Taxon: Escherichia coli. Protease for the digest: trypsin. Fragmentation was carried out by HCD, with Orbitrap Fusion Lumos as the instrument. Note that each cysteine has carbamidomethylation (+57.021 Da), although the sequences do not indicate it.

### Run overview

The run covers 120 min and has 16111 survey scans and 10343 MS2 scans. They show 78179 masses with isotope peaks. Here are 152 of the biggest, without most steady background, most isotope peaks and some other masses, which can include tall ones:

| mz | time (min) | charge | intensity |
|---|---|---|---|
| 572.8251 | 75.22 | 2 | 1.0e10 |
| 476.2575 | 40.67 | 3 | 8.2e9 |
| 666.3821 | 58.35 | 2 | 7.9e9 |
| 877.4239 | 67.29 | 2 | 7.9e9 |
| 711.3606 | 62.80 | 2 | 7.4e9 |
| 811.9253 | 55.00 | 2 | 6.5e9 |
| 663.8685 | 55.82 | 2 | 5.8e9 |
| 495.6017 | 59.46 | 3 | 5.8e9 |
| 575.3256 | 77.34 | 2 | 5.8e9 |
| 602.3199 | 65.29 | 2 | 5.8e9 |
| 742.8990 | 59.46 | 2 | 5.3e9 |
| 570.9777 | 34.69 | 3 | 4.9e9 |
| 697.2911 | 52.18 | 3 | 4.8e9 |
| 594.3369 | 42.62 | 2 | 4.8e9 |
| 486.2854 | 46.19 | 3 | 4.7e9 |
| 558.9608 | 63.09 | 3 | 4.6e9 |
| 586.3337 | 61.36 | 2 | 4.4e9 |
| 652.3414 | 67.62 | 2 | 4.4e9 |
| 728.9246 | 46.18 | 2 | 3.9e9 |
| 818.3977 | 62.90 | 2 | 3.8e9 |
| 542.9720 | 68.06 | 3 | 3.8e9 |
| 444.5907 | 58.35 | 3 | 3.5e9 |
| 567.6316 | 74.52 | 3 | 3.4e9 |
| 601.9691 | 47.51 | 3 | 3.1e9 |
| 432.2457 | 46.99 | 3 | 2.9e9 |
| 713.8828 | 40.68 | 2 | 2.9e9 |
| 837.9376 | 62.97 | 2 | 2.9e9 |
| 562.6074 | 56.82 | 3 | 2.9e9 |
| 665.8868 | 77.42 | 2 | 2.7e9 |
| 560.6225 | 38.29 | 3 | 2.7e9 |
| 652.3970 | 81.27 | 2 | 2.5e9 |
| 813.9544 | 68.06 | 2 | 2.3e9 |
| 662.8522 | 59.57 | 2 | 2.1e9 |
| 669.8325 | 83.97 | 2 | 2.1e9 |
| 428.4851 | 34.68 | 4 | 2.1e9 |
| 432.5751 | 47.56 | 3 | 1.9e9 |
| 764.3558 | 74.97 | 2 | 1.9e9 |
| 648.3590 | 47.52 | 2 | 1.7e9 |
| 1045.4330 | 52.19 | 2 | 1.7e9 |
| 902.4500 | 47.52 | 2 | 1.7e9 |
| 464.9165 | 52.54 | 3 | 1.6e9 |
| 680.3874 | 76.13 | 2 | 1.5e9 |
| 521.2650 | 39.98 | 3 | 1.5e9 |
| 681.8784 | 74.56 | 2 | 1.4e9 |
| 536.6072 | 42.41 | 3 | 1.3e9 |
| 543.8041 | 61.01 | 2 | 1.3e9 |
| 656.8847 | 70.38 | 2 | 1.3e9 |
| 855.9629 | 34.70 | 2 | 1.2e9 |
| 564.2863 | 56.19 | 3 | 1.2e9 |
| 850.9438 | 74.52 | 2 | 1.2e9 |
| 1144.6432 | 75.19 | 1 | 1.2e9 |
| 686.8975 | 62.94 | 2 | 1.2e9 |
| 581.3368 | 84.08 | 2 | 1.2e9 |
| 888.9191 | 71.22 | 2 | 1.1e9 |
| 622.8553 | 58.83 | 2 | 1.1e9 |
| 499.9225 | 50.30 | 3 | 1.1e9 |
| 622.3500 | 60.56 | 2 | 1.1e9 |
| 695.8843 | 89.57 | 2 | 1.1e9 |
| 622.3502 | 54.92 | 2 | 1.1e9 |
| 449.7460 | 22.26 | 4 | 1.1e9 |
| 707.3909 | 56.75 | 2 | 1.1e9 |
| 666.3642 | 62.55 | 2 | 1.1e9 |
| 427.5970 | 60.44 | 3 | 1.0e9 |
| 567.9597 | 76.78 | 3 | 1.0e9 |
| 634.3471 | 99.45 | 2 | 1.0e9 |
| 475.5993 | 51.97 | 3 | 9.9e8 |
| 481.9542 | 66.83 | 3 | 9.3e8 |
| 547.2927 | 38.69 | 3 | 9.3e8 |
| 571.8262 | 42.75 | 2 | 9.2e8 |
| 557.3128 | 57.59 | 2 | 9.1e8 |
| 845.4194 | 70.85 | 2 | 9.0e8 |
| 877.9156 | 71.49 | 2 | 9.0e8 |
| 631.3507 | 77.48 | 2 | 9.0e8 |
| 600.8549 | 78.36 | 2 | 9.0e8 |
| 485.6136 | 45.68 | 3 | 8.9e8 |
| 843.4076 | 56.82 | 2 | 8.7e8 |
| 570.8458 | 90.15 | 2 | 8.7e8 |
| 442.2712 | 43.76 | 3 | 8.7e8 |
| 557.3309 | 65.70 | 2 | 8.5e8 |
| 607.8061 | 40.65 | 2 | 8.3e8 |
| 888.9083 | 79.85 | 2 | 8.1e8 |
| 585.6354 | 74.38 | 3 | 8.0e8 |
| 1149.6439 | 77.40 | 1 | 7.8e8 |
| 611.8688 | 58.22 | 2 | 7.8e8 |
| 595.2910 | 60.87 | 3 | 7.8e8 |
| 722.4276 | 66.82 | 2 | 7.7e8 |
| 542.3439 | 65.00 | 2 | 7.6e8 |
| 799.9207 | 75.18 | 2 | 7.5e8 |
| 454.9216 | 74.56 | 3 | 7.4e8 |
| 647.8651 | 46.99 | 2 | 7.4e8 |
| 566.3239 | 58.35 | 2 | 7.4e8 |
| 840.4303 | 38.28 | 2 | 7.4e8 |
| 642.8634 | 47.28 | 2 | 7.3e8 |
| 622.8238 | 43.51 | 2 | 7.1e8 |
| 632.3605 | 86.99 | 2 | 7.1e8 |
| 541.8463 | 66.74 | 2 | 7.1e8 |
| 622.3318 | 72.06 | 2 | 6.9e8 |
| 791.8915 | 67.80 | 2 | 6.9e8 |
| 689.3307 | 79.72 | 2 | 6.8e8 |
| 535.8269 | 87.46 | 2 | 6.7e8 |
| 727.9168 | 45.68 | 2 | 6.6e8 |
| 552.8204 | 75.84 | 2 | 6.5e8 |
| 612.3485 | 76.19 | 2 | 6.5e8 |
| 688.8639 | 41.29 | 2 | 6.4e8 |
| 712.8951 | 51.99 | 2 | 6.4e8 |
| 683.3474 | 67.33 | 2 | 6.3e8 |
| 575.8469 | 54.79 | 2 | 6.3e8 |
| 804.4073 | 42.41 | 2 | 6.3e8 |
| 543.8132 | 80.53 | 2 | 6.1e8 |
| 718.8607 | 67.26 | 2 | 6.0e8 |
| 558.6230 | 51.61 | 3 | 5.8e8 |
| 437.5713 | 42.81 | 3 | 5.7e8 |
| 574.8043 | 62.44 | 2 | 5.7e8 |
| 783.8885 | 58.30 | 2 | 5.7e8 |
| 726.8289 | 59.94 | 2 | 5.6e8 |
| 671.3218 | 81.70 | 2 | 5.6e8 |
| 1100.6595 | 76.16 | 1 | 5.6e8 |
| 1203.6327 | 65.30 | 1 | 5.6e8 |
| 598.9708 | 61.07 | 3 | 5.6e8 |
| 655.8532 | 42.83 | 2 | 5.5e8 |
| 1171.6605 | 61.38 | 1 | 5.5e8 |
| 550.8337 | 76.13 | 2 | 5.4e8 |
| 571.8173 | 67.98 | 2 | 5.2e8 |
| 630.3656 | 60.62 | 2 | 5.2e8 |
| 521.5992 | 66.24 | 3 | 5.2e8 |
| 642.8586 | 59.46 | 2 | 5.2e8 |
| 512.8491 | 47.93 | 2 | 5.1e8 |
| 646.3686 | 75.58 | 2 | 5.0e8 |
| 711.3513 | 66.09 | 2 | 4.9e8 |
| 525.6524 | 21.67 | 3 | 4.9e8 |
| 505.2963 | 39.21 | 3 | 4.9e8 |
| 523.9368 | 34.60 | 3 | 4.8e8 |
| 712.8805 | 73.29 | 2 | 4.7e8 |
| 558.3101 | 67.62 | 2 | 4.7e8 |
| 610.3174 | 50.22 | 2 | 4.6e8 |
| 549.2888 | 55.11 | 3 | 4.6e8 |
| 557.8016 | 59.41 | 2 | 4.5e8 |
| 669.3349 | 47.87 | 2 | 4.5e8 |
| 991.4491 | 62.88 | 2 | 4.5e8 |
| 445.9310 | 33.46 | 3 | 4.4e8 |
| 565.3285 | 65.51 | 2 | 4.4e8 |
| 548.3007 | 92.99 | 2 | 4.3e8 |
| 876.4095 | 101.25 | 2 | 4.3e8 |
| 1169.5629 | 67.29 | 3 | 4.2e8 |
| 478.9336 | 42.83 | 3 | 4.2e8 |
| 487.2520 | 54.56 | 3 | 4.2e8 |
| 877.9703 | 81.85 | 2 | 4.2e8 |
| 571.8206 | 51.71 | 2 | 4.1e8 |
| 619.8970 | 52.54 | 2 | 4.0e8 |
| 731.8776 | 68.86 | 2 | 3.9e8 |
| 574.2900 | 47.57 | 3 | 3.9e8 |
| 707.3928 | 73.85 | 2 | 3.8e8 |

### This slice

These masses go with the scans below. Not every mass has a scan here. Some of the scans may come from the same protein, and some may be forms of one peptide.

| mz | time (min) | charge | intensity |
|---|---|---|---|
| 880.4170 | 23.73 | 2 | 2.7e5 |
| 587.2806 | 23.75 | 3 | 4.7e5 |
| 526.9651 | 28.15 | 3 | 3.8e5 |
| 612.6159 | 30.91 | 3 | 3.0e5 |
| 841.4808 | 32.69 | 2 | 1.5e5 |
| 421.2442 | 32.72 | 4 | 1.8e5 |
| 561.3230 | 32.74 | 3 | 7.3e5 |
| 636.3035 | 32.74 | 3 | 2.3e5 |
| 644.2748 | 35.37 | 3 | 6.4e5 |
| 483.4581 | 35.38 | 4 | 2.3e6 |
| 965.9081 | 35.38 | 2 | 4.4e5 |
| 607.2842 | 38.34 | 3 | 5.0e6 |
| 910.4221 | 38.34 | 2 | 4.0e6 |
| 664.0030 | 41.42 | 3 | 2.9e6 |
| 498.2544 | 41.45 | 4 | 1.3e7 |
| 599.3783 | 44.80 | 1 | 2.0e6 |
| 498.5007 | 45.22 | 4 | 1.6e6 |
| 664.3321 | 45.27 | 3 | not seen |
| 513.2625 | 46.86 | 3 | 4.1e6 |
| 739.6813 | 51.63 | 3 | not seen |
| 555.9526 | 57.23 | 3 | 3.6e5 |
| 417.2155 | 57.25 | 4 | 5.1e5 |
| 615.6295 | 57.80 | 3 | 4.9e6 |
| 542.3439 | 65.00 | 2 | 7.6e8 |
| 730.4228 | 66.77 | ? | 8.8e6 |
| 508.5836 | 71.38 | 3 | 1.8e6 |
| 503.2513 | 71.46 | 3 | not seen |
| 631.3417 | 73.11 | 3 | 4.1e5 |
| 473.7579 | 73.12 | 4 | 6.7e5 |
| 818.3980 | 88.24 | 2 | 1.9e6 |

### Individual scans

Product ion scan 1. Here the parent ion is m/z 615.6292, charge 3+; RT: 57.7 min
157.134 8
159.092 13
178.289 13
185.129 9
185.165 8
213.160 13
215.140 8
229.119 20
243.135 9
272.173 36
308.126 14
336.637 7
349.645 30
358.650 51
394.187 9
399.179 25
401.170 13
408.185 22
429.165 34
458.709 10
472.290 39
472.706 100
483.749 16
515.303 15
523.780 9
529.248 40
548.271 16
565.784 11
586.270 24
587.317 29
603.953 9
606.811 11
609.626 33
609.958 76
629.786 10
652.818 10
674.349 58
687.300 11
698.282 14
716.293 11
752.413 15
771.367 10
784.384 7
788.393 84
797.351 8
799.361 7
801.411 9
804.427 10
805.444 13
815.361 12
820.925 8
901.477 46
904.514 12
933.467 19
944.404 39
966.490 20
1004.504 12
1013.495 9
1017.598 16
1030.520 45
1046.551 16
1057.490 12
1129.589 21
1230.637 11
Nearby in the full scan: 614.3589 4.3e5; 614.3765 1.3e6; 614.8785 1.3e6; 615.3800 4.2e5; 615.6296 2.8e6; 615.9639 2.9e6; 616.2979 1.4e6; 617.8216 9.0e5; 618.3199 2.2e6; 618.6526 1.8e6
Assignments:
y2 +PR	272.173
y4 +SI	472.290
y5 +D	587.317
y6 +S	674.349
y7 +N	788.393
y8 +L	901.477
y9 +E	1030.520
y10 +V	1129.589
y11 +T	1230.637
b4	429.165
b5++ +W	308.126
b6 +T	716.293
b6++	358.650
b7 +V	815.361
b7++	408.185
b8 +E	944.404
b8++	472.706
b9 +L	1057.490
b9++	529.248
b10++ +N	586.270
b11++ +S	629.786
b12++ +D	687.300
y7-NH3	771.367
y9-NH3	1013.495
b6-H2O	698.282
b6-H2O++	349.645
b7-H2O	797.351
b7-H2O++	399.179
a4	401.170
precursor-H2O+++	609.626
precursor-NH3+++	609.958
EL-CO internal	215.140
VE internal	229.119
EL internal	243.135
W immonium	159.092
Leading candidate: HN(-17.03)GHWTVELNSDSIPR (moderate)
Protein: RNA polymerase sigma-54 factor (rpoN, P24255), if the peptide is right

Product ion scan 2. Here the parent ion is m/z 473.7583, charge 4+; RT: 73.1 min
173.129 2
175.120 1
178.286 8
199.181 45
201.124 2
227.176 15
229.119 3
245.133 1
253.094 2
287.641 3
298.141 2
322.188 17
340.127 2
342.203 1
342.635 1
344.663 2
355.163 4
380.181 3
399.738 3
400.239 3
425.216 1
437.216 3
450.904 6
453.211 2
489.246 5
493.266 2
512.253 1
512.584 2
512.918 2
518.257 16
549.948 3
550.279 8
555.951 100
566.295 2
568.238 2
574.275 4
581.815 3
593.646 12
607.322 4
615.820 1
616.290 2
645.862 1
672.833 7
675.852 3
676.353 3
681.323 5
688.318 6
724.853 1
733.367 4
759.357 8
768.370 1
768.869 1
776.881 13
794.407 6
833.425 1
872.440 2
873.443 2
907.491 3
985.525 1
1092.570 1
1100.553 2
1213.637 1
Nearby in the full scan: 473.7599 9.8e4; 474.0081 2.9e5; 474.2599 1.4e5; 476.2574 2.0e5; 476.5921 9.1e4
Assignments:
y1 +R	175.120
y2 +F	322.188
y3 +D	437.216
y4 +H	574.275
y4++	287.641
y5 +N	688.318
y5++	344.663
y6 +A	759.357
y6++	380.181
y7 +L	872.440
y8 +L	985.525
y8++	493.266
y9 +D	1100.553
y10 +L	1213.637
y10++	607.322
y11++ +H	675.852
y11+++	450.904
y12++ +D	733.367
y12+++	489.246
y13++ +S	776.881
y13+++	518.257
y14++ +I	833.425
y14+++	555.951
y15+++ +I	593.646
b2 +LI	227.176
b8	907.491
y12-NH3++	724.853
y13-NH3++	768.370
a2	199.181
IS-CO internal	173.129
IS internal	201.124
LD internal	229.119
DH internal	253.094
SDH internal	340.127
LDL internal	342.203
ISDH internal	453.211
y11++ iso1	676.353
y13-NH3++ iso1	768.869
Leading candidate: LIISDHLDLLANHDFR (very high)
Protein: RNA polymerase sigma-54 factor (rpoN, P24255)

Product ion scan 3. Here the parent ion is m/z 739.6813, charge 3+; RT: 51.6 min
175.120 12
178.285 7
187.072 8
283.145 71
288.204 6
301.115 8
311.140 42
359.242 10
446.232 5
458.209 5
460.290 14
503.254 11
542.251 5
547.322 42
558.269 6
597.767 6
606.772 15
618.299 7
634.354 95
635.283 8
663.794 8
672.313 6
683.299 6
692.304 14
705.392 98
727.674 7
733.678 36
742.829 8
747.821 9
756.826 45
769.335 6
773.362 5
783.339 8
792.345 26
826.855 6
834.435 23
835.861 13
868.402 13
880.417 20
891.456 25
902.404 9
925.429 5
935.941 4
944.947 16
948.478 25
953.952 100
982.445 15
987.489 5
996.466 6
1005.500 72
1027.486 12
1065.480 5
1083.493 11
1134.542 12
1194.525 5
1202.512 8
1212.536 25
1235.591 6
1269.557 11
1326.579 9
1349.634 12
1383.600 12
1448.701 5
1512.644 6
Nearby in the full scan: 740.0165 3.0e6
Assignments:
y1 +R	175.120
y2 +I	288.204
y3 +A	359.242
y4 +T	460.290
y5 +S	547.322
y6 +S	634.354
y7 +A	705.392
y8 +E	834.435
y9 +G	891.456
y9++	446.232
y10 +G	948.478
y11 +G	1005.500
y11++	503.254
y12 +E	1134.542
y13 +T	1235.591
y13++	618.299
y14 +N	1349.634
y15 +V	1448.701
y18++ +SSH	880.417
y19++ +F	953.952
y20++ +F	1027.486
b2 +YF	311.140
b3 +F	458.209
b6 +SSH	769.335
b7 +V	868.402
b8 +N	982.445
b9 +T	1083.493
b9++	542.251
b10 +E	1212.536
b10++	606.772
b11 +G	1269.557
b11++	635.283
b12 +G	1326.579
b12++	663.794
b13 +G	1383.600
b13++	692.304
b14 +E	1512.644
b14++	756.826
b15++ +A	792.345
b16++ +S	835.861
y11-H2O	987.489
y19-H2O++	944.947
b9-H2O	1065.480
b10-H2O	1194.525
b10-H2O++	597.767
b13-H2O++	683.299
b14-H2O++	747.821
b15-H2O++	783.339
b16-H2O++	826.855
a2	283.145
precursor-H2O+++	733.678
EG internal	187.072
EGGG internal	301.115
Leading candidate: YFFSSHVNTEGGGEASSTAIR (very high)
Protein: RNA polymerase sigma-54 factor (rpoN, P24255)

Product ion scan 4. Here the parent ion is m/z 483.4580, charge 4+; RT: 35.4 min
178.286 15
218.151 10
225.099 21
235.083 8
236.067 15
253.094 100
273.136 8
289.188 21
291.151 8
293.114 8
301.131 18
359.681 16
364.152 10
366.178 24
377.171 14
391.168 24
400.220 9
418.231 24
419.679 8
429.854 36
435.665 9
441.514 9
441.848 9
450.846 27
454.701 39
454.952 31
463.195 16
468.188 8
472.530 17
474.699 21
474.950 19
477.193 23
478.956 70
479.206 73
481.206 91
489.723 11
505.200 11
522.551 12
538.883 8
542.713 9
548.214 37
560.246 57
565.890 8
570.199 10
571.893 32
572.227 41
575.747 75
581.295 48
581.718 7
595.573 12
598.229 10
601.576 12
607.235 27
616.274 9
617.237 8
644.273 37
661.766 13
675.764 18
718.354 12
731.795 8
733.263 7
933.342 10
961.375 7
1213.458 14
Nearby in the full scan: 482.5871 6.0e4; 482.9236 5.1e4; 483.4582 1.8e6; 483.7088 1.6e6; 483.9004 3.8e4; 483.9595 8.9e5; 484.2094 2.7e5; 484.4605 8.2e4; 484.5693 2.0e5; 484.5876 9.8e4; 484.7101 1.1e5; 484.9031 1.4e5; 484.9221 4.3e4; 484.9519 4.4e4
Assignments:
y2 +AK	218.151
y3 +A	289.188
y4 +E	418.231
y5 +Y	581.295
y5++	291.151
y6 +H	718.354
y6++	359.681
y8++ +ME	489.723
y10++ +GD	575.747
y11+++ +H	429.854
y13+++ +DY	522.551
y14+++ +L	560.246
y15++++ +H	454.701
b2 +DH	253.094
b3 +L	366.178
b4 +D	481.206
b5 +Y	644.273
b6++ +H	391.168
b7++ +G	419.679
b8++ +D	477.193
b9++ +M	542.713
b10 +E	1213.458
b10++	607.235
b11++ +H	675.764
b11+++	450.846
b12+++ +Y	505.200
b13+++ +E	548.214
b14+++ +A	571.893
b15+++ +A	595.573
y4-H2O	400.220
b2-H2O	235.083
b4-H2O	463.195
b8-H2O++	468.188
b10-H2O++	598.229
a2	225.099
a5	616.274
precursor-H2O++++	478.956
precursor-NH3++++	479.206
YH-CO internal	273.136
YE internal	293.114
YH internal	301.131
YEA internal	364.152
y15++++ iso1	454.952
b14+++ iso1	572.227
Leading candidate: DHLDYHGDMEHYEAAK (very high)
Protein: UDP-N-acetylmuramoyl-L-alanyl-D-glutamate--2,6-diaminopimelate ligase (murE, Q8X9Z2)

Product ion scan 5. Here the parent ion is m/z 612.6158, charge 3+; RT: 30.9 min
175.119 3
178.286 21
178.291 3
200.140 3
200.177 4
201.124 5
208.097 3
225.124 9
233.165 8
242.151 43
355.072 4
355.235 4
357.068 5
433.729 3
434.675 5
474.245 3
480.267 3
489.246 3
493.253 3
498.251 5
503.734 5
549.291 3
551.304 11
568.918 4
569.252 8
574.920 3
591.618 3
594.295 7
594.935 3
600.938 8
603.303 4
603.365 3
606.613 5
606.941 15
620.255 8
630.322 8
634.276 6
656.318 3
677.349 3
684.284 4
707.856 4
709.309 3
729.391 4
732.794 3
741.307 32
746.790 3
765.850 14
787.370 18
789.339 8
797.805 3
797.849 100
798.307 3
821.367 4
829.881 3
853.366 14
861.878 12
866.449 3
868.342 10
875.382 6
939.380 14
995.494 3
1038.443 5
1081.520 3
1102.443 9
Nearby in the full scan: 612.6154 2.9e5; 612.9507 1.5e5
Assignments:
y1 +R	175.119
y4 +NNA	474.245
y5 +C	634.276
y7 +SM(+15.99)	868.342
y7++	434.675
y8 +A	939.380
y9 +Y	1102.443
y10++ +H	620.255
y11++ +Q	684.284
y12++ +N	741.307
y13++ +I	797.849
y14++ +Q	861.878
y14+++	574.920
b2 +LQ	242.151
b3 +I	355.235
y8-CH4SO	875.382
y9-CH4SO	1038.443
y12-CH4SO++	709.309
y12-NH3++	732.794
y13-CH4SO++	765.850
y13-NH3++	789.339
y14-CH4SO++	829.881
y14-NH3++	853.366
b2-NH3	225.124
precursor-H2O+++	606.613
precursor-NH3+++	606.941
INQH internal	493.253
Leading candidate: LQINQHYASM(+15.99)CNNAR (very high)
Protein: RNA polymerase sigma-54 factor (rpoN, P24255)

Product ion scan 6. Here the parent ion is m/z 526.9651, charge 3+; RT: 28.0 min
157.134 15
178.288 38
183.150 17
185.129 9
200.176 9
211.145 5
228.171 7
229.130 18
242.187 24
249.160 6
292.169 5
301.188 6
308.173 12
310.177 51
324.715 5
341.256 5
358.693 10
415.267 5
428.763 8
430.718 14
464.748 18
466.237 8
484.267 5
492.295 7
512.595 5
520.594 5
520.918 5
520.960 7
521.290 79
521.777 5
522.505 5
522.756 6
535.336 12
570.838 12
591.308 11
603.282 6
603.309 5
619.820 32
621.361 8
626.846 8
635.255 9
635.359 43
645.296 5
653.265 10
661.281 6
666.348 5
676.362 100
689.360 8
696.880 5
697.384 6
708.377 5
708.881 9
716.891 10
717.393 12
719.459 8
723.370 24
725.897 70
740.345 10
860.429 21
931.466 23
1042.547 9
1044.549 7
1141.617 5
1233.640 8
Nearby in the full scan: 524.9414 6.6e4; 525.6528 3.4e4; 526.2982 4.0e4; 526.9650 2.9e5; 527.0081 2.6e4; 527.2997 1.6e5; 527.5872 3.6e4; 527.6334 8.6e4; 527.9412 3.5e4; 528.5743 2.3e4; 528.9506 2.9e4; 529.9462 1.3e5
Assignments:
y2 +YK	310.177
y5 +NLE	666.348
y6 +G	723.370
y7 +H	860.429
y7++	430.718
y8 +A	931.466
y8++	466.237
y9 +L	1044.549
y10++ +H	591.308
y11++ +G	619.820
y12++ +I	676.362
y13++ +V	725.897
y13+++	484.267
b2 +KV	228.171
b3 +I	341.256
b5 +GH	535.336
b6++ +L	324.715
b7 +A	719.459
b8++ +H	428.763
b11++ +GNL	570.838
b12++ +E	635.359
b13++ +Y	716.891
y2-H2O	292.169
b2-NH3	211.145
b12-NH3++	626.846
b13-NH3++	708.377
a2	200.176
precursor-H2O+++	520.960
precursor-NH3+++	521.290
LA-CO internal	157.134
LA internal	185.129
IGH internal	308.173
b13++ iso1	717.393
Leading candidate: KVIGHLAHGNLEYK (very high)
Protein: ATP synthase gamma chain (atpG, P0ABA8)

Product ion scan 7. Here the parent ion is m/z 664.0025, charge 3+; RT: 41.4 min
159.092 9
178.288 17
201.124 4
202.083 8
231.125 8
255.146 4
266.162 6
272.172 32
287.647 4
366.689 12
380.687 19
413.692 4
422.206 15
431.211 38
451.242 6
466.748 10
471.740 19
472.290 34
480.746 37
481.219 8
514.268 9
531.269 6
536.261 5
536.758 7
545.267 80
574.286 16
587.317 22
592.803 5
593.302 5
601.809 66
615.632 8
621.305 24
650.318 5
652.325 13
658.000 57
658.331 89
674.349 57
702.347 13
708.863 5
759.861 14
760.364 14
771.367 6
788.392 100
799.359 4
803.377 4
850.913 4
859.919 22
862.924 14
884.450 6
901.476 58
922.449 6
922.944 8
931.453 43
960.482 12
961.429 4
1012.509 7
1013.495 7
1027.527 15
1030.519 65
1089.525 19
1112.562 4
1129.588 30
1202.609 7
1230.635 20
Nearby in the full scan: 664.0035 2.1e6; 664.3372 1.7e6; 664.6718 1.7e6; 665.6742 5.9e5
Assignments:
y2 +PR	272.172
y4 +SI	472.290
y5 +D	587.317
y6 +S	674.349
y7 +N	788.392
y8 +L	901.476
y8++	451.242
y9 +E	1030.519
y10 +V	1129.588
y11 +T	1230.635
y12++ +W	708.863
y15++ +NGH	862.924
y16++ +H	931.453
y16+++	621.305
b2 +KH	266.162
b5 +NGH	574.286
b5++	287.647
b6 +W	760.364
b6++	380.687
b7++ +T	431.211
b8 +V	960.482
b8++	480.746
b9 +E	1089.525
b9++	545.267
b10 +L	1202.609
b10++	601.809
b12++ +NS	702.347
b13++ +D	759.861
b14++ +S	803.377
b15++ +I	859.919
y2-NH3	255.146
y7-NH3	771.367
y8-NH3	884.450
y9-H2O	1012.509
y9-NH3	1013.495
y10-NH3	1112.562
y16-H2O++	922.449
y16-NH3++	922.944
b7-H2O++	422.206
b8-H2O++	471.740
b9-H2O++	536.261
b9-NH3++	536.758
b10-H2O++	592.803
b11-NH3++	650.318
b15-H2O++	850.913
precursor-H2O+++	658.000
precursor-NH3+++	658.331
TV internal	201.124
NS internal	202.083
W immonium	159.092
b10-H2O++ iso1	593.302
Leading candidate: KHNGHWTVELNSDSIPR (very high)
Protein: RNA polymerase sigma-54 factor (rpoN, P24255)

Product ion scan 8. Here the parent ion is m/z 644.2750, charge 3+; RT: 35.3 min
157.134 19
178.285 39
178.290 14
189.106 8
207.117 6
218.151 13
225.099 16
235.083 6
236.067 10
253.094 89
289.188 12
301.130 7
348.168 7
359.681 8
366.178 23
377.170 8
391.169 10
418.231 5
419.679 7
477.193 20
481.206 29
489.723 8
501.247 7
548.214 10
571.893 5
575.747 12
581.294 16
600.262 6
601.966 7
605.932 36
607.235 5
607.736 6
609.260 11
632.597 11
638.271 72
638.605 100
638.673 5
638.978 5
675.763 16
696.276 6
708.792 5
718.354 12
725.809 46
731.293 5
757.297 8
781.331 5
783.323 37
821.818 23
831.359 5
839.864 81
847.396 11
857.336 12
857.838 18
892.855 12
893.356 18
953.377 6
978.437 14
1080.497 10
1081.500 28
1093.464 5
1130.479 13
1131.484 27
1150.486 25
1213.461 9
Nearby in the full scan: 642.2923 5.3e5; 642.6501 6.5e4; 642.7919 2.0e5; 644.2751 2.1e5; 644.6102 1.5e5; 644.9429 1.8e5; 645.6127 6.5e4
The same neutral mass as scan 4, at another charge and at about the same time. Recurring here: scan 4's y2, y3, y4, y5, y6, y6++, y8++ and y10++.
Assignments:
y2 +AK	218.151
y3 +A	289.188
y4 +E	418.231
y5 +Y	581.294
y6 +H	718.354
y6++	359.681
y7 +E	847.396
y8 +M	978.437
y8++	489.723
y9 +D	1093.464
y10 +G	1150.486
y10++	575.747
y12++ +YH	725.809
y13++ +D	783.323
y14++ +L	839.864
y15+++ +H	605.932
b2 +DH	253.094
b3 +L	366.178
b4 +D	481.206
b6 +YH	781.331
b6++	391.169
b7++ +G	419.679
b8 +D	953.377
b8++	477.193
b10 +ME	1213.461
b10++	607.235
b11++ +H	675.763
b12++ +Y	757.297
b13++ +E	821.818
b14++ +A	857.336
b15++ +A	892.855
y14-NH3++	831.359
b2-H2O	235.083
b3-H2O	348.168
a2	225.099
precursor-H2O+++	638.271
precursor-NH3+++	638.605
YH internal	301.130
b10++ iso1	607.736
b14++ iso1	857.838
b15++ iso1	893.356
Leading candidate: DHLDYHGDMEHYEAAK (very high)
Protein: UDP-N-acetylmuramoyl-L-alanyl-D-glutamate--2,6-diaminopimelate ligase (murE, Q8X9Z2)

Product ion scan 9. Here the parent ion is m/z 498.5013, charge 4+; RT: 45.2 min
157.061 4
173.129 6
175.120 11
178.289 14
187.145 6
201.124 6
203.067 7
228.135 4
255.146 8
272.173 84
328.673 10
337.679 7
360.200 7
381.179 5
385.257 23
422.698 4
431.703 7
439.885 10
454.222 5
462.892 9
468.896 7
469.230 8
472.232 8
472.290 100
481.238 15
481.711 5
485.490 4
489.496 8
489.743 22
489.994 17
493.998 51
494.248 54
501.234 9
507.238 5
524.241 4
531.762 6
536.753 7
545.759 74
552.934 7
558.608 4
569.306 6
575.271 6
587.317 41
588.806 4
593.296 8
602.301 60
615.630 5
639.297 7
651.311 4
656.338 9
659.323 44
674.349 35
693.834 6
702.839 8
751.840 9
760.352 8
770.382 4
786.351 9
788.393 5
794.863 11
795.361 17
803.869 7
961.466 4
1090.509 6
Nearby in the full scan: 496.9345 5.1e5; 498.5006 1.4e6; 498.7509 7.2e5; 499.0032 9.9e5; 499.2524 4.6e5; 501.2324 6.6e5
Compared with scan 7, this peptide measures about 0.99 Da heavier. Shared peaks include that scan's y2, y4, y5, y6 and y7. Moved by the same mass, divided by the ion's charge: scan 7's b5 to 575.271, b6++ to 381.179, b7++ to 431.703, b8 to 961.466, b8++ to 481.238.
Assignments:
y1 +R	175.120
y2 +P	272.173
y3 +I	385.257
y4 +S	472.290
y5 +D	587.317
y6 +S	674.349
y6++	337.679
y7 +N	788.393
b5	575.271
b6++ +W	381.179
b7++ +T	431.703
b8 +V	961.466
b8++	481.238
b9 +E	1090.509
b9++	545.759
b10++ +L	602.301
b11++ +N	659.323
b11+++	439.885
b12++ +S	702.839
b12+++	468.896
b13++ +D	760.352
b13+++	507.238
b14++ +S	803.869
y2-NH3	255.146
y4-NH3++	228.135
y5-H2O	569.306
y6-H2O	656.338
y6-H2O++	328.673
y7-H2O	770.382
b7-H2O++	422.698
b8-H2O++	472.232
b9-H2O++	536.753
b10-H2O++	593.296
b12-H2O++	693.834
b13-NH3++	751.840
b14-H2O++	794.863
b14-NH3++	795.361
precursor-H2O++++	493.998
precursor-NH3++++	494.248
TV-CO internal	173.129
TV internal	201.124
SD internal	203.067
b12+++ iso1	469.230
Leading candidate: KHN(+0.98)GHWTVELNSDSIPR (high)
Protein: RNA polymerase sigma-54 factor (rpoN, P24255)

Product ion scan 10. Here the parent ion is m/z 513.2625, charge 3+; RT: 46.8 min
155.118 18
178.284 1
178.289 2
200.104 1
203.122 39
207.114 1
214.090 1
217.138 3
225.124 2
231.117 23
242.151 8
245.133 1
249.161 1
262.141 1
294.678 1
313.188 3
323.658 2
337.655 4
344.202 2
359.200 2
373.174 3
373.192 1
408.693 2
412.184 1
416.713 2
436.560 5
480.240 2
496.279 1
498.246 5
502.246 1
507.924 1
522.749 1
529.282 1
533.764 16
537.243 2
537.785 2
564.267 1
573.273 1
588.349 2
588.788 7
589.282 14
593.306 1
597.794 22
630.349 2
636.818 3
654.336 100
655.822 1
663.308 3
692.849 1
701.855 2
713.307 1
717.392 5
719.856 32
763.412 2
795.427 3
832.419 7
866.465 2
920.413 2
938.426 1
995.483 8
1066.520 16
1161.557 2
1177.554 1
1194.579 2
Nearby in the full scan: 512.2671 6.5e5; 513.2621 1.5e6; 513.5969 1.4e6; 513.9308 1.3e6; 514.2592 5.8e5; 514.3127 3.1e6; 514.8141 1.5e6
Assignments:
y2 +DK	262.141
y5 +GRL	588.349
y5++	294.678
y6 +E	717.392
y6++	359.200
y7 +D	832.419
y7++	416.713
y8 +Y	995.483
y8++	498.246
y9 +A	1066.520
y9++	533.764
y10 +Q	1194.579
y10++	597.794
y11++ +L	654.336
y11+++	436.560
y12++ +M	719.856
y12+++	480.240
b2 +VM	231.117
b3 +L	344.202
y10-NH3	1177.554
y10-H2O++	588.788
y10-NH3++	589.282
b10-H2O++	573.273
a2	203.122
QA internal	200.104
ML-CO internal	217.138
LQ internal	242.151
ML internal	245.133
LQA internal	313.188
MLQ internal	373.192
Leading candidate: VMLQAYDEGRLDK (very high)
Protein: ATP synthase gamma chain (atpG, P0ABA8)
Probably co-isolated: HQAEAHAAIDTFTK (3+), giving y4 496.279, b5 537.243, y7 795.427, y8 866.465

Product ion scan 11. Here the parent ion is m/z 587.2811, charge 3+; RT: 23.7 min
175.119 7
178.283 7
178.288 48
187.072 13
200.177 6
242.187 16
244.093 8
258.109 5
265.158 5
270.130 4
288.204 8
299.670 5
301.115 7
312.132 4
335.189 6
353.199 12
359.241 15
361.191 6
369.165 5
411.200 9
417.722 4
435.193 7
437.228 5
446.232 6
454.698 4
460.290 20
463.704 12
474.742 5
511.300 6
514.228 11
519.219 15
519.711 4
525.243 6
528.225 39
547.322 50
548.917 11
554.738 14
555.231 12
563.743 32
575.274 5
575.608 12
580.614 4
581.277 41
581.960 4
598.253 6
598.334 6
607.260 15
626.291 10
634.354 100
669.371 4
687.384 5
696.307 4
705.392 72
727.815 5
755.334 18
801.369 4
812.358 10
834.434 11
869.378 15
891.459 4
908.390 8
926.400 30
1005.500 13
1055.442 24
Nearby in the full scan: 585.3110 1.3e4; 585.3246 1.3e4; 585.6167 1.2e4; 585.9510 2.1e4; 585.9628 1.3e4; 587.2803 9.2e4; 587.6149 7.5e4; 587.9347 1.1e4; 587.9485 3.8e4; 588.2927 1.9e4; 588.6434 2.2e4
Against scan 3, the neutral mass is about 457.20 Da lighter. Recurring here: scan 3's y4, y5, y6, y7, y8, y9, y9++ and y11. Shifted by that mass: scan 3's b6 to 312.132 (b3 here), b7 to 411.200 (b4 here), b8 to 525.243 (b5 here), b9 to 626.291 (b6 here), b10 to 755.334 (b7 here).
Assignments:
y1 +R	175.119
y2 +I	288.204
y3 +A	359.241
y4 +T	460.290
y5 +S	547.322
y6 +S	634.354
y7 +A	705.392
y7++	353.199
y8 +E	834.434
y8++	417.722
y9 +G	891.459
y9++	446.232
y10++ +G	474.742
y11 +G	1005.500
b3 +SSH	312.132
b4 +V	411.200
b5 +N	525.243
b6 +T	626.291
b7 +E	755.334
b8 +G	812.358
b9 +G	869.378
b9++	435.193
b10 +G	926.400
b10++	463.704
b11 +E	1055.442
b11++	528.225
b12++ +A	563.743
b13++ +S	607.260
y5-H2O++	265.158
y7-H2O	687.384
y9-H2O++	437.228
b7-H2O++	369.165
b10-H2O	908.390
b10-H2O++	454.698
b11-H2O++	519.219
b11-NH3++	519.711
b12-H2O++	554.738
b12-NH3++	555.231
b13-H2O++	598.253
b16-H2O++	727.815
precursor-H2O+++	581.277
EG internal	187.072
EGG internal	244.093
GEA internal	258.109
EGGG internal	301.115
Leading candidate: SSHVNTEGGGEASSTAIR (very high)
Protein: RNA polymerase sigma-54 factor (rpoN, P24255)

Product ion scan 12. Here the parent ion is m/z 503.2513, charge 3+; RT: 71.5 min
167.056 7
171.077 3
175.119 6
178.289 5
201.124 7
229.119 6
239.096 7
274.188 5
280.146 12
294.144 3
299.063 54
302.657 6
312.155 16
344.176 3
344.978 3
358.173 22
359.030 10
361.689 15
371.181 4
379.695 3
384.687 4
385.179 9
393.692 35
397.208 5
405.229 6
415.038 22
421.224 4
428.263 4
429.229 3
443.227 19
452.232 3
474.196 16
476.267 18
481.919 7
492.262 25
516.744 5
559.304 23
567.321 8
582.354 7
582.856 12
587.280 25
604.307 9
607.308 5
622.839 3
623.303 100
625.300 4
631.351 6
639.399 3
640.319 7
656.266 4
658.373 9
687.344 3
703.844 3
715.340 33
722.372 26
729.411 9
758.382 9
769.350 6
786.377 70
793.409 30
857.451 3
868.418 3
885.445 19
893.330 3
Assignments:
y1 +R	175.119
y2 +V	274.188
y3 +M	405.229
y4 +A	476.267
y5 +M(+15.99)	623.303
y5++	312.155
y6 +V	722.372
y6++	361.689
y7 +A	793.409
y7++	397.208
b4	474.196
b5 +L	587.280
b5++	294.144
b6 +Q	715.340
b6++	358.173
b7 +A	786.377
b7++	393.692
b8 +V	885.445
b8++	443.227
b9++ +M(+15.99)	516.744
y5-CH4SO	559.304
y6-CH4SO	658.373
y7-CH4SO	729.411
b7-NH3	769.350
b7-H2O++	384.687
b7-NH3++	385.179
b8-NH3	868.418
a6	687.344
a7	758.382
a8	857.451
precursor-CH4SO+++	481.919
DL-CO internal	201.124
DL internal	229.119
Leading candidate: SRDDLQAVM(+15.99)AMVR (very high)
Protein: Nucleotide-binding protein YajQ (yajQ, P0A8E9)

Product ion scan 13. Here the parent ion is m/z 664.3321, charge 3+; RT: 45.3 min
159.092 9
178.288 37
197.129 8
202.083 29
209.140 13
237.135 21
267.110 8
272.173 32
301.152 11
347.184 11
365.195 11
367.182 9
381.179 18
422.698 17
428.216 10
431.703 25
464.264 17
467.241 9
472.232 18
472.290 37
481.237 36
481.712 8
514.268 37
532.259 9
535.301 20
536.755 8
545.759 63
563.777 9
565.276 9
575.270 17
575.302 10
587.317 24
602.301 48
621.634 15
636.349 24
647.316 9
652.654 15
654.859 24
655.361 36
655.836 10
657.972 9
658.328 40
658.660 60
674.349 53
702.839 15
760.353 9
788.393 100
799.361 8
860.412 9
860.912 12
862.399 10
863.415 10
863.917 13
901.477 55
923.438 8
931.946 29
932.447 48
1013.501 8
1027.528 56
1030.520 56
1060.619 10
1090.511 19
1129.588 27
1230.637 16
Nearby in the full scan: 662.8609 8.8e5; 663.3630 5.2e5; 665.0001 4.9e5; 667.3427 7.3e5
Same neutral mass as scan 9, in a different charge state and at about the same time. Shared peaks include scan 9's b10++, b12++, b13++, y2, y4, y5, y6 and y7.
Assignments:
y2 +PR	272.173
y4 +SI	472.290
y5 +D	587.317
y6 +S	674.349
y7 +N	788.393
y8 +L	901.477
y9 +E	1030.520
y10 +V	1129.588
y11 +T	1230.637
y15++	863.415
y16++ +H	931.946
y16+++	621.634
b5	575.270
b6++ +W	381.179
b7 +T	862.399
b7++	431.703
b8++ +V	481.237
b9 +E	1090.511
b9++	545.759
b10++ +L	602.301
b12++ +NS	702.839
b13++ +D	760.353
b15++ +SI	860.412
y9-NH3	1013.501
y16-NH3++	923.438
b7-H2O++	422.698
b8-H2O++	472.232
b9-H2O++	536.755
precursor-H2O+++	658.328
precursor-NH3+++	658.660
NS internal	202.083
W immonium	159.092
b15++ iso1	860.912
y15++ iso1	863.917
y16++ iso1	932.447
Leading candidate: KHN(+0.98)GHWTVELNSDSIPR (high)
Protein: RNA polymerase sigma-54 factor (rpoN, P24255)

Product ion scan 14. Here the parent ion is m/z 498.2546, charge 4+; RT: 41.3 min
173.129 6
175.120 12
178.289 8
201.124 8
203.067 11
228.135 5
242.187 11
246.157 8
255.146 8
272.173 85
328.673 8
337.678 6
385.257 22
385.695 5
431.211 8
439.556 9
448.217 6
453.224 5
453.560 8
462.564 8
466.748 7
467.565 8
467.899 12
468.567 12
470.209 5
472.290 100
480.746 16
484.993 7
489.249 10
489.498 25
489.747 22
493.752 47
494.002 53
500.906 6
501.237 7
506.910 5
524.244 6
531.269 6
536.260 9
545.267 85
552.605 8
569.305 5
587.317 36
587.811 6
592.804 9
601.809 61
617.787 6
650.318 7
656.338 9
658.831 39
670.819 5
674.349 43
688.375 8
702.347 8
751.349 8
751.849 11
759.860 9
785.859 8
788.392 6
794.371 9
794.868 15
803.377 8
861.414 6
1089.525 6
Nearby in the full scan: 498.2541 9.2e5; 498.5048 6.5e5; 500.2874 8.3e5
Same neutral mass as scan 7, at another charge and at about the same time. Shared peaks include that scan's b12++, b13++, b14++, y2, y4, y5, y6 and y7.
Assignments:
y1 +R	175.120
y2 +P	272.173
y3 +I	385.257
y4 +S	472.290
y5 +D	587.317
y6 +S	674.349
y6++	337.678
y7 +N	788.392
b7	861.414
b7++	431.211
b8++ +V	480.746
b9 +E	1089.525
b9++	545.267
b10++ +L	601.809
b11++ +N	658.831
b11+++	439.556
b12++ +S	702.347
b12+++	468.567
b13++ +D	759.860
b13+++	506.910
b14++ +S	803.377
y2-NH3	255.146
y4-NH3++	228.135
y5-H2O	569.305
y6-H2O	656.338
y6-H2O++	328.673
y7-H2O++	385.695
b9-H2O++	536.260
b10-H2O++	592.804
b11-NH3++	650.318
b13-NH3++	751.349
b14-H2O++	794.371
b14-NH3++	794.868
precursor-H2O++++	493.752
precursor-NH3++++	494.002
TV-CO internal	173.129
TV internal	201.124
SD internal	203.067
b13-NH3++ iso1	751.849
Leading candidate: KHNGHWTVELNSDSIPR (very high)
Protein: RNA polymerase sigma-54 factor (rpoN, P24255)

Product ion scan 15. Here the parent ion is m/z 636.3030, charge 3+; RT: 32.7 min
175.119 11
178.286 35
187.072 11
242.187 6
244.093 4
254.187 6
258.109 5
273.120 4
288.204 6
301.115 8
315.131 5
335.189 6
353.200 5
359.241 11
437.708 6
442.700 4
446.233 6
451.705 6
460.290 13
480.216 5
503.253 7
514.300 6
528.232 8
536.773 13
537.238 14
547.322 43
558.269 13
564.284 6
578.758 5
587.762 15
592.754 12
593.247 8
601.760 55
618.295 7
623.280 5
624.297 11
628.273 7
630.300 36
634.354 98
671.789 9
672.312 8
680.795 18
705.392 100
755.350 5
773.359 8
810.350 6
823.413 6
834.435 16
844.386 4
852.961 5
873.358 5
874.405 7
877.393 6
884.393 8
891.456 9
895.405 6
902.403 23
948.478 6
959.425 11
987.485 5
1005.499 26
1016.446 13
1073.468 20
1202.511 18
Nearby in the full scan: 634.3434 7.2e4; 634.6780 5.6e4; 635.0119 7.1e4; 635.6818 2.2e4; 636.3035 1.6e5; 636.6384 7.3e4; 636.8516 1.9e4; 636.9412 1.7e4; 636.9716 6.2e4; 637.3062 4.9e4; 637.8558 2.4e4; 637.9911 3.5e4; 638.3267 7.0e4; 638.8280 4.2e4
Against scan 11, the neutral mass is about 147.07 Da heavier. Shared peaks include scan 11's y5, y6, y7, y7++, y8, y9, y9++ and y11. Shifted by that mass: scan 11's b4 to 558.269 (b5 here), b5 to 672.312 (b6 here), b6 to 773.359 (b7 here), b7 to 902.403 (b8 here), b8 to 959.425 (b9 here).
Assignments:
y1 +R	175.119
y2 +I	288.204
y3 +A	359.241
y4 +T	460.290
y5 +S	547.322
y6 +S	634.354
y7 +A	705.392
y7++	353.200
y8 +E	834.435
y9 +G	891.456
y9++	446.233
y10 +G	948.478
y11 +G	1005.499
y11++	503.253
y13++ +TE	618.295
b5	558.269
b6 +N	672.312
b7 +T	773.359
b8 +E	902.403
b8++	451.705
b9 +G	959.425
b9++	480.216
b10 +G	1016.446
b11 +G	1073.468
b11++	537.238
b12 +E	1202.511
b12++	601.760
b14++ +AS	680.795
b17++ +STA	810.350
y11-H2O	987.485
b7-H2O	755.350
b8-H2O	884.393
b8-H2O++	442.700
b11-H2O++	528.232
b12-H2O++	592.754
b12-NH3++	593.247
b13-H2O++	628.273
b14-H2O++	671.789
a8	874.405
precursor-H2O+++	630.300
EG internal	187.072
EGG internal	244.093
GEA internal	258.109
EGGG internal	301.115
GGEA internal	315.131
Leading candidate: FSSHVNTEGGGEASSTAIR (very high)
Protein: RNA polymerase sigma-54 factor (rpoN, P24255)

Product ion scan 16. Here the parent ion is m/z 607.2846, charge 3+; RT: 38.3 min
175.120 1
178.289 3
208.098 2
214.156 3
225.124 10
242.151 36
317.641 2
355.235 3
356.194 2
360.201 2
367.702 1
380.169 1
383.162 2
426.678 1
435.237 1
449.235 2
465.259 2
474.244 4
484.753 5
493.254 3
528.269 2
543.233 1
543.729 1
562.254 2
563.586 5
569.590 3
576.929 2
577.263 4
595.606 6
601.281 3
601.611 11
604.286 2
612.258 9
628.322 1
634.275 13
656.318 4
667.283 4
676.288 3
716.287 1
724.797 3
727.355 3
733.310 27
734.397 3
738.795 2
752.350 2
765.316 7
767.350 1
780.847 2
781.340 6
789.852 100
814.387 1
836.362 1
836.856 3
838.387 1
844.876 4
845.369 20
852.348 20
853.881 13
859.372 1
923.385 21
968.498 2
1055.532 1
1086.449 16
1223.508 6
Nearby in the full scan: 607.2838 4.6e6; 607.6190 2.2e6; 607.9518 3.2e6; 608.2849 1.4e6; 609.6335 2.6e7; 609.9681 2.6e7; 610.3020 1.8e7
Compared with scan 5, the neutral mass is about 15.99 Da lighter. Shared peaks include scan 5's b2, b3, y1, y4 and y5. Shifted by that mass, divided by the ion's charge: scan 5's y7 to 852.348, y7++ to 426.678, y8 to 923.385, y9 to 1086.449, y10++ to 612.258.
Assignments:
y1 +R	175.120
y3 +NA	360.201
y4 +N	474.244
y5 +C	634.275
y5++	317.641
y6 +M	765.316
y6++	383.162
y7 +S	852.348
y7++	426.678
y8 +A	923.385
y9 +Y	1086.449
y9++	543.729
y10 +H	1223.508
y10++	612.258
y11++ +Q	676.288
y12++ +N	733.310
y13++ +I	789.852
y14++ +Q	853.881
y14+++	569.590
b2 +LQ	242.151
b3 +I	355.235
b6 +NQH	734.397
b6++	367.702
b7++ +Y	449.235
b8 +A	968.498
b8++	484.753
b9 +S	1055.532
b9++	528.269
y11-H2O++	667.283
y12-NH3++	724.797
y13-H2O++	780.847
y13-NH3++	781.340
y14-H2O++	844.876
y14-NH3++	845.369
b2-NH3	225.124
a2	214.156
precursor-H2O+++	601.281
precursor-NH3+++	601.611
QIN internal	356.194
NQH internal	380.169
INQH internal	493.254
NQHY internal	543.233
Leading candidate: LQINQHYASMCNNAR (very high)
Protein: RNA polymerase sigma-54 factor (rpoN, P24255)

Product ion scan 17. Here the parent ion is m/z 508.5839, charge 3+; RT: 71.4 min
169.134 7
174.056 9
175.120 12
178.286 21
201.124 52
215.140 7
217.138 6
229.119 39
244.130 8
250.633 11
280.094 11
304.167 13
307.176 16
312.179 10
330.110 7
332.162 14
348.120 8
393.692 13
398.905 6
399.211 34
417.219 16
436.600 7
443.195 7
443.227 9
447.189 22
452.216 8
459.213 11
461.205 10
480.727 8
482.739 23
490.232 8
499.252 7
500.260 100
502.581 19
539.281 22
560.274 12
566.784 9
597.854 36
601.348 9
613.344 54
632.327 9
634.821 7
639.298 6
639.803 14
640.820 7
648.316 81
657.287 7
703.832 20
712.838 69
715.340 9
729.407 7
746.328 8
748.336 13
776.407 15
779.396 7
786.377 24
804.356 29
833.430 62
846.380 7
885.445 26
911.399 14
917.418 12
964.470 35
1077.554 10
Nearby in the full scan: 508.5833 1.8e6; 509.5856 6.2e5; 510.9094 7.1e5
Compared with scan 12, this peptide measures about 16.00 Da heavier. Recurring here: that scan's b6, b7, b7++, b8, b8++ and y1. Moved by the same mass: that scan's y5 to 639.298.
Assignments:
y1 +R	175.120
y5	639.298
b6	715.340
b7 +A	786.377
b7++	393.692
b8 +V	885.445
b8++	443.227
precursor-H2O+++	502.581
Leading candidate: SRDDLQAVM(+15.99)AM(+15.99)VR (high)
Protein: Nucleotide-binding protein YajQ (yajQ, P0A8E9)

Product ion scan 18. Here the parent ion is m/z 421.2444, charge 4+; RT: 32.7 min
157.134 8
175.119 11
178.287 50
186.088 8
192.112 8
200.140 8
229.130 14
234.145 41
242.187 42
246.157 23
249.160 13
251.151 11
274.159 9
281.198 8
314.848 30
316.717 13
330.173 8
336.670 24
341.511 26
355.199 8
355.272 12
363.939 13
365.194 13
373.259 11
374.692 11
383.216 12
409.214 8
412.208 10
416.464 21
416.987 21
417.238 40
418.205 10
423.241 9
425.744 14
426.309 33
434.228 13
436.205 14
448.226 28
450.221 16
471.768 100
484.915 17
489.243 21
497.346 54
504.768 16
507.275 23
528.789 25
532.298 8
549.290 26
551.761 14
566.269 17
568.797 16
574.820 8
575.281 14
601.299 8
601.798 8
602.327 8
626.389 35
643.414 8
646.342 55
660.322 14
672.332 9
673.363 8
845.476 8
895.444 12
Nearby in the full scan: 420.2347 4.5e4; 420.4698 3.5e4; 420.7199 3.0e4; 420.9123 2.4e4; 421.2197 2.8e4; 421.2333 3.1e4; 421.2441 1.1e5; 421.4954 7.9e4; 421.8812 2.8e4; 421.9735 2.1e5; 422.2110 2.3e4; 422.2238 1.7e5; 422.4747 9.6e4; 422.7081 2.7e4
Assignments:
y2 +SK	234.145
y4 +SD	436.205
y5 +L	549.290
y6 +P	646.342
y8 +AK	845.476
y8++	423.241
y9++ +P	471.768
y9+++	314.848
y10++ +N	528.789
b2 +KL	242.187
b3 +I	355.272
b4 +A	426.309
b5 +A	497.346
b6 +E	626.389
precursor-NH3++++	416.987
AK internal	200.140
precursor-NH3++++ iso1	417.238
Leading candidate: KLIAAENPAKPLSDSK (very high)
Protein: RNA polymerase sigma-54 factor (rpoN, P24255)

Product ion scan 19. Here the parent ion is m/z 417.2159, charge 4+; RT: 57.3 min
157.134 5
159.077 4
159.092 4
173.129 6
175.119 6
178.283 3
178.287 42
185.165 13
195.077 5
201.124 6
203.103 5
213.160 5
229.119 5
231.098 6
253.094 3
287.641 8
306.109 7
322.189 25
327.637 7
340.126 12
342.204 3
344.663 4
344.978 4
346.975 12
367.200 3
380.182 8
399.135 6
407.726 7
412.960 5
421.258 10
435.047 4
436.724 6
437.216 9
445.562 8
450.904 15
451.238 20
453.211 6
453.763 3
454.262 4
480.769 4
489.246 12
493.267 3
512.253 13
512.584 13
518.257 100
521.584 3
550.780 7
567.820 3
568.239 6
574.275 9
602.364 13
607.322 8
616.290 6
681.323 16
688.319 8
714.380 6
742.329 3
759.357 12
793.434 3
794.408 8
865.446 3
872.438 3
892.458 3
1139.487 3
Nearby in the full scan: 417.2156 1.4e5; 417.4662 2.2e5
Relative to scan 2, this peptide measures about 226.17 Da lighter. Recurring here: scan 2's y6, y6++, y7, y8++, y10++, y11+++, y12+++ and y13+++. Moved by the same mass: that scan's b8 to 681.323 (b6 here).
Assignments:
y1 +R	175.119
y2 +F	322.189
y3 +D	437.216
y4 +H	574.275
y4++	287.641
y5 +N	688.319
y5++	344.663
y6 +A	759.357
y6++	380.182
y7 +L	872.438
y7++	436.724
y8++ +L	493.267
y9++ +D	550.780
y10++ +L	607.322
y11+++ +H	450.904
y12+++ +D	489.246
y13+++ +S	518.257
b2 +IS	201.124
b4 +DH	453.211
b6 +LD	681.323
b7 +L	794.408
y6-NH3	742.329
a2	173.129
precursor-NH3++++	412.960
LD internal	229.119
DH internal	253.094
SDH internal	340.126
LDL internal	342.204
y11+++ iso1	451.238
Leading candidate: ISDHLDLLANHDFR (very high)
Protein: RNA polymerase sigma-54 factor (rpoN, P24255)

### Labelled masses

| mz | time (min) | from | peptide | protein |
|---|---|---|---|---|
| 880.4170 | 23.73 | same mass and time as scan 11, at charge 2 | SSHVNTEGGGEASSTAIR | rpoN |
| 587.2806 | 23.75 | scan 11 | SSHVNTEGGGEASSTAIR | rpoN |
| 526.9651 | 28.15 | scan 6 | KVIGHLAHGNLEYK | atpG |
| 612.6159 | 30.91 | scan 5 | LQINQHYASM(+15.99)CNNAR | rpoN |
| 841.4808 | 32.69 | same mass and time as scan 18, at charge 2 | KLIAAENPAKPLSDSK | rpoN |
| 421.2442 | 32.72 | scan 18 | KLIAAENPAKPLSDSK | rpoN |
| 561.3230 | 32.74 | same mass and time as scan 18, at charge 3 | KLIAAENPAKPLSDSK | rpoN |
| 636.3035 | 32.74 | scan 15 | FSSHVNTEGGGEASSTAIR | rpoN |
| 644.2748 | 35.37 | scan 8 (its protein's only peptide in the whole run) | DHLDYHGDMEHYEAAK | murE (rests on one peptide) |
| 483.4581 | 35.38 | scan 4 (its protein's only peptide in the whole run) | DHLDYHGDMEHYEAAK | murE (rests on one peptide) |
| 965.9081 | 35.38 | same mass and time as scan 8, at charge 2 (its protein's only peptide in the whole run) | DHLDYHGDMEHYEAAK | murE (rests on one peptide) |
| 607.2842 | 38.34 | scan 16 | LQINQHYASMCNNAR | rpoN |
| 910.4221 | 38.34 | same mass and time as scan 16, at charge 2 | LQINQHYASMCNNAR | rpoN |
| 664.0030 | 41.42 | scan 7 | KHNGHWTVELNSDSIPR | rpoN |
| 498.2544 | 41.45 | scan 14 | KHNGHWTVELNSDSIPR | rpoN |
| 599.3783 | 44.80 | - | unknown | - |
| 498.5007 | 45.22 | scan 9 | KHN(+0.98)GHWTVELNSDSIPR | rpoN |
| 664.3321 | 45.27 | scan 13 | KHN(+0.98)GHWTVELNSDSIPR | rpoN |
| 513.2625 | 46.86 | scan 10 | VMLQAYDEGRLDK | atpG |
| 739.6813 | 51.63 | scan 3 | YFFSSHVNTEGGGEASSTAIR | rpoN |
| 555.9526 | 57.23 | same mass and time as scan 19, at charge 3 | ISDHLDLLANHDFR | rpoN |
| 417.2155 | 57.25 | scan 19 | ISDHLDLLANHDFR | rpoN |
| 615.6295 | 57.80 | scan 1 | HN(-17.03)GHWTVELNSDSIPR (uncertain) | rpoN, if the peptide is right |
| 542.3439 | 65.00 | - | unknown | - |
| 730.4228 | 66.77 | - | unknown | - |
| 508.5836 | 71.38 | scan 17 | SRDDLQAVM(+15.99)AM(+15.99)VR | yajQ |
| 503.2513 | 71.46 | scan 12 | SRDDLQAVM(+15.99)AMVR | yajQ |
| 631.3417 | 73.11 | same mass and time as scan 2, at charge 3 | LIISDHLDLLANHDFR | rpoN |
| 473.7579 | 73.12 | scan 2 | LIISDHLDLLANHDFR | rpoN |
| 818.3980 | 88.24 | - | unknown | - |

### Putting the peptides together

- Scans 2, 3, 5, 7, 9, 11, 13, 14, 15, 16, 18 and 19: 8 peptides of RNA polymerase sigma-54 factor (rpoN, P24255). These scans cover residues 218-233, 280-311, 401-421 and 426-441 of its 477 residues. Scan 1 may belong here too.
- Scans 6 and 10: 2 peptides of ATP synthase gamma chain (atpG, P0ABA8). These scans cover residues 51-64 and 155-167 of its 287 residues.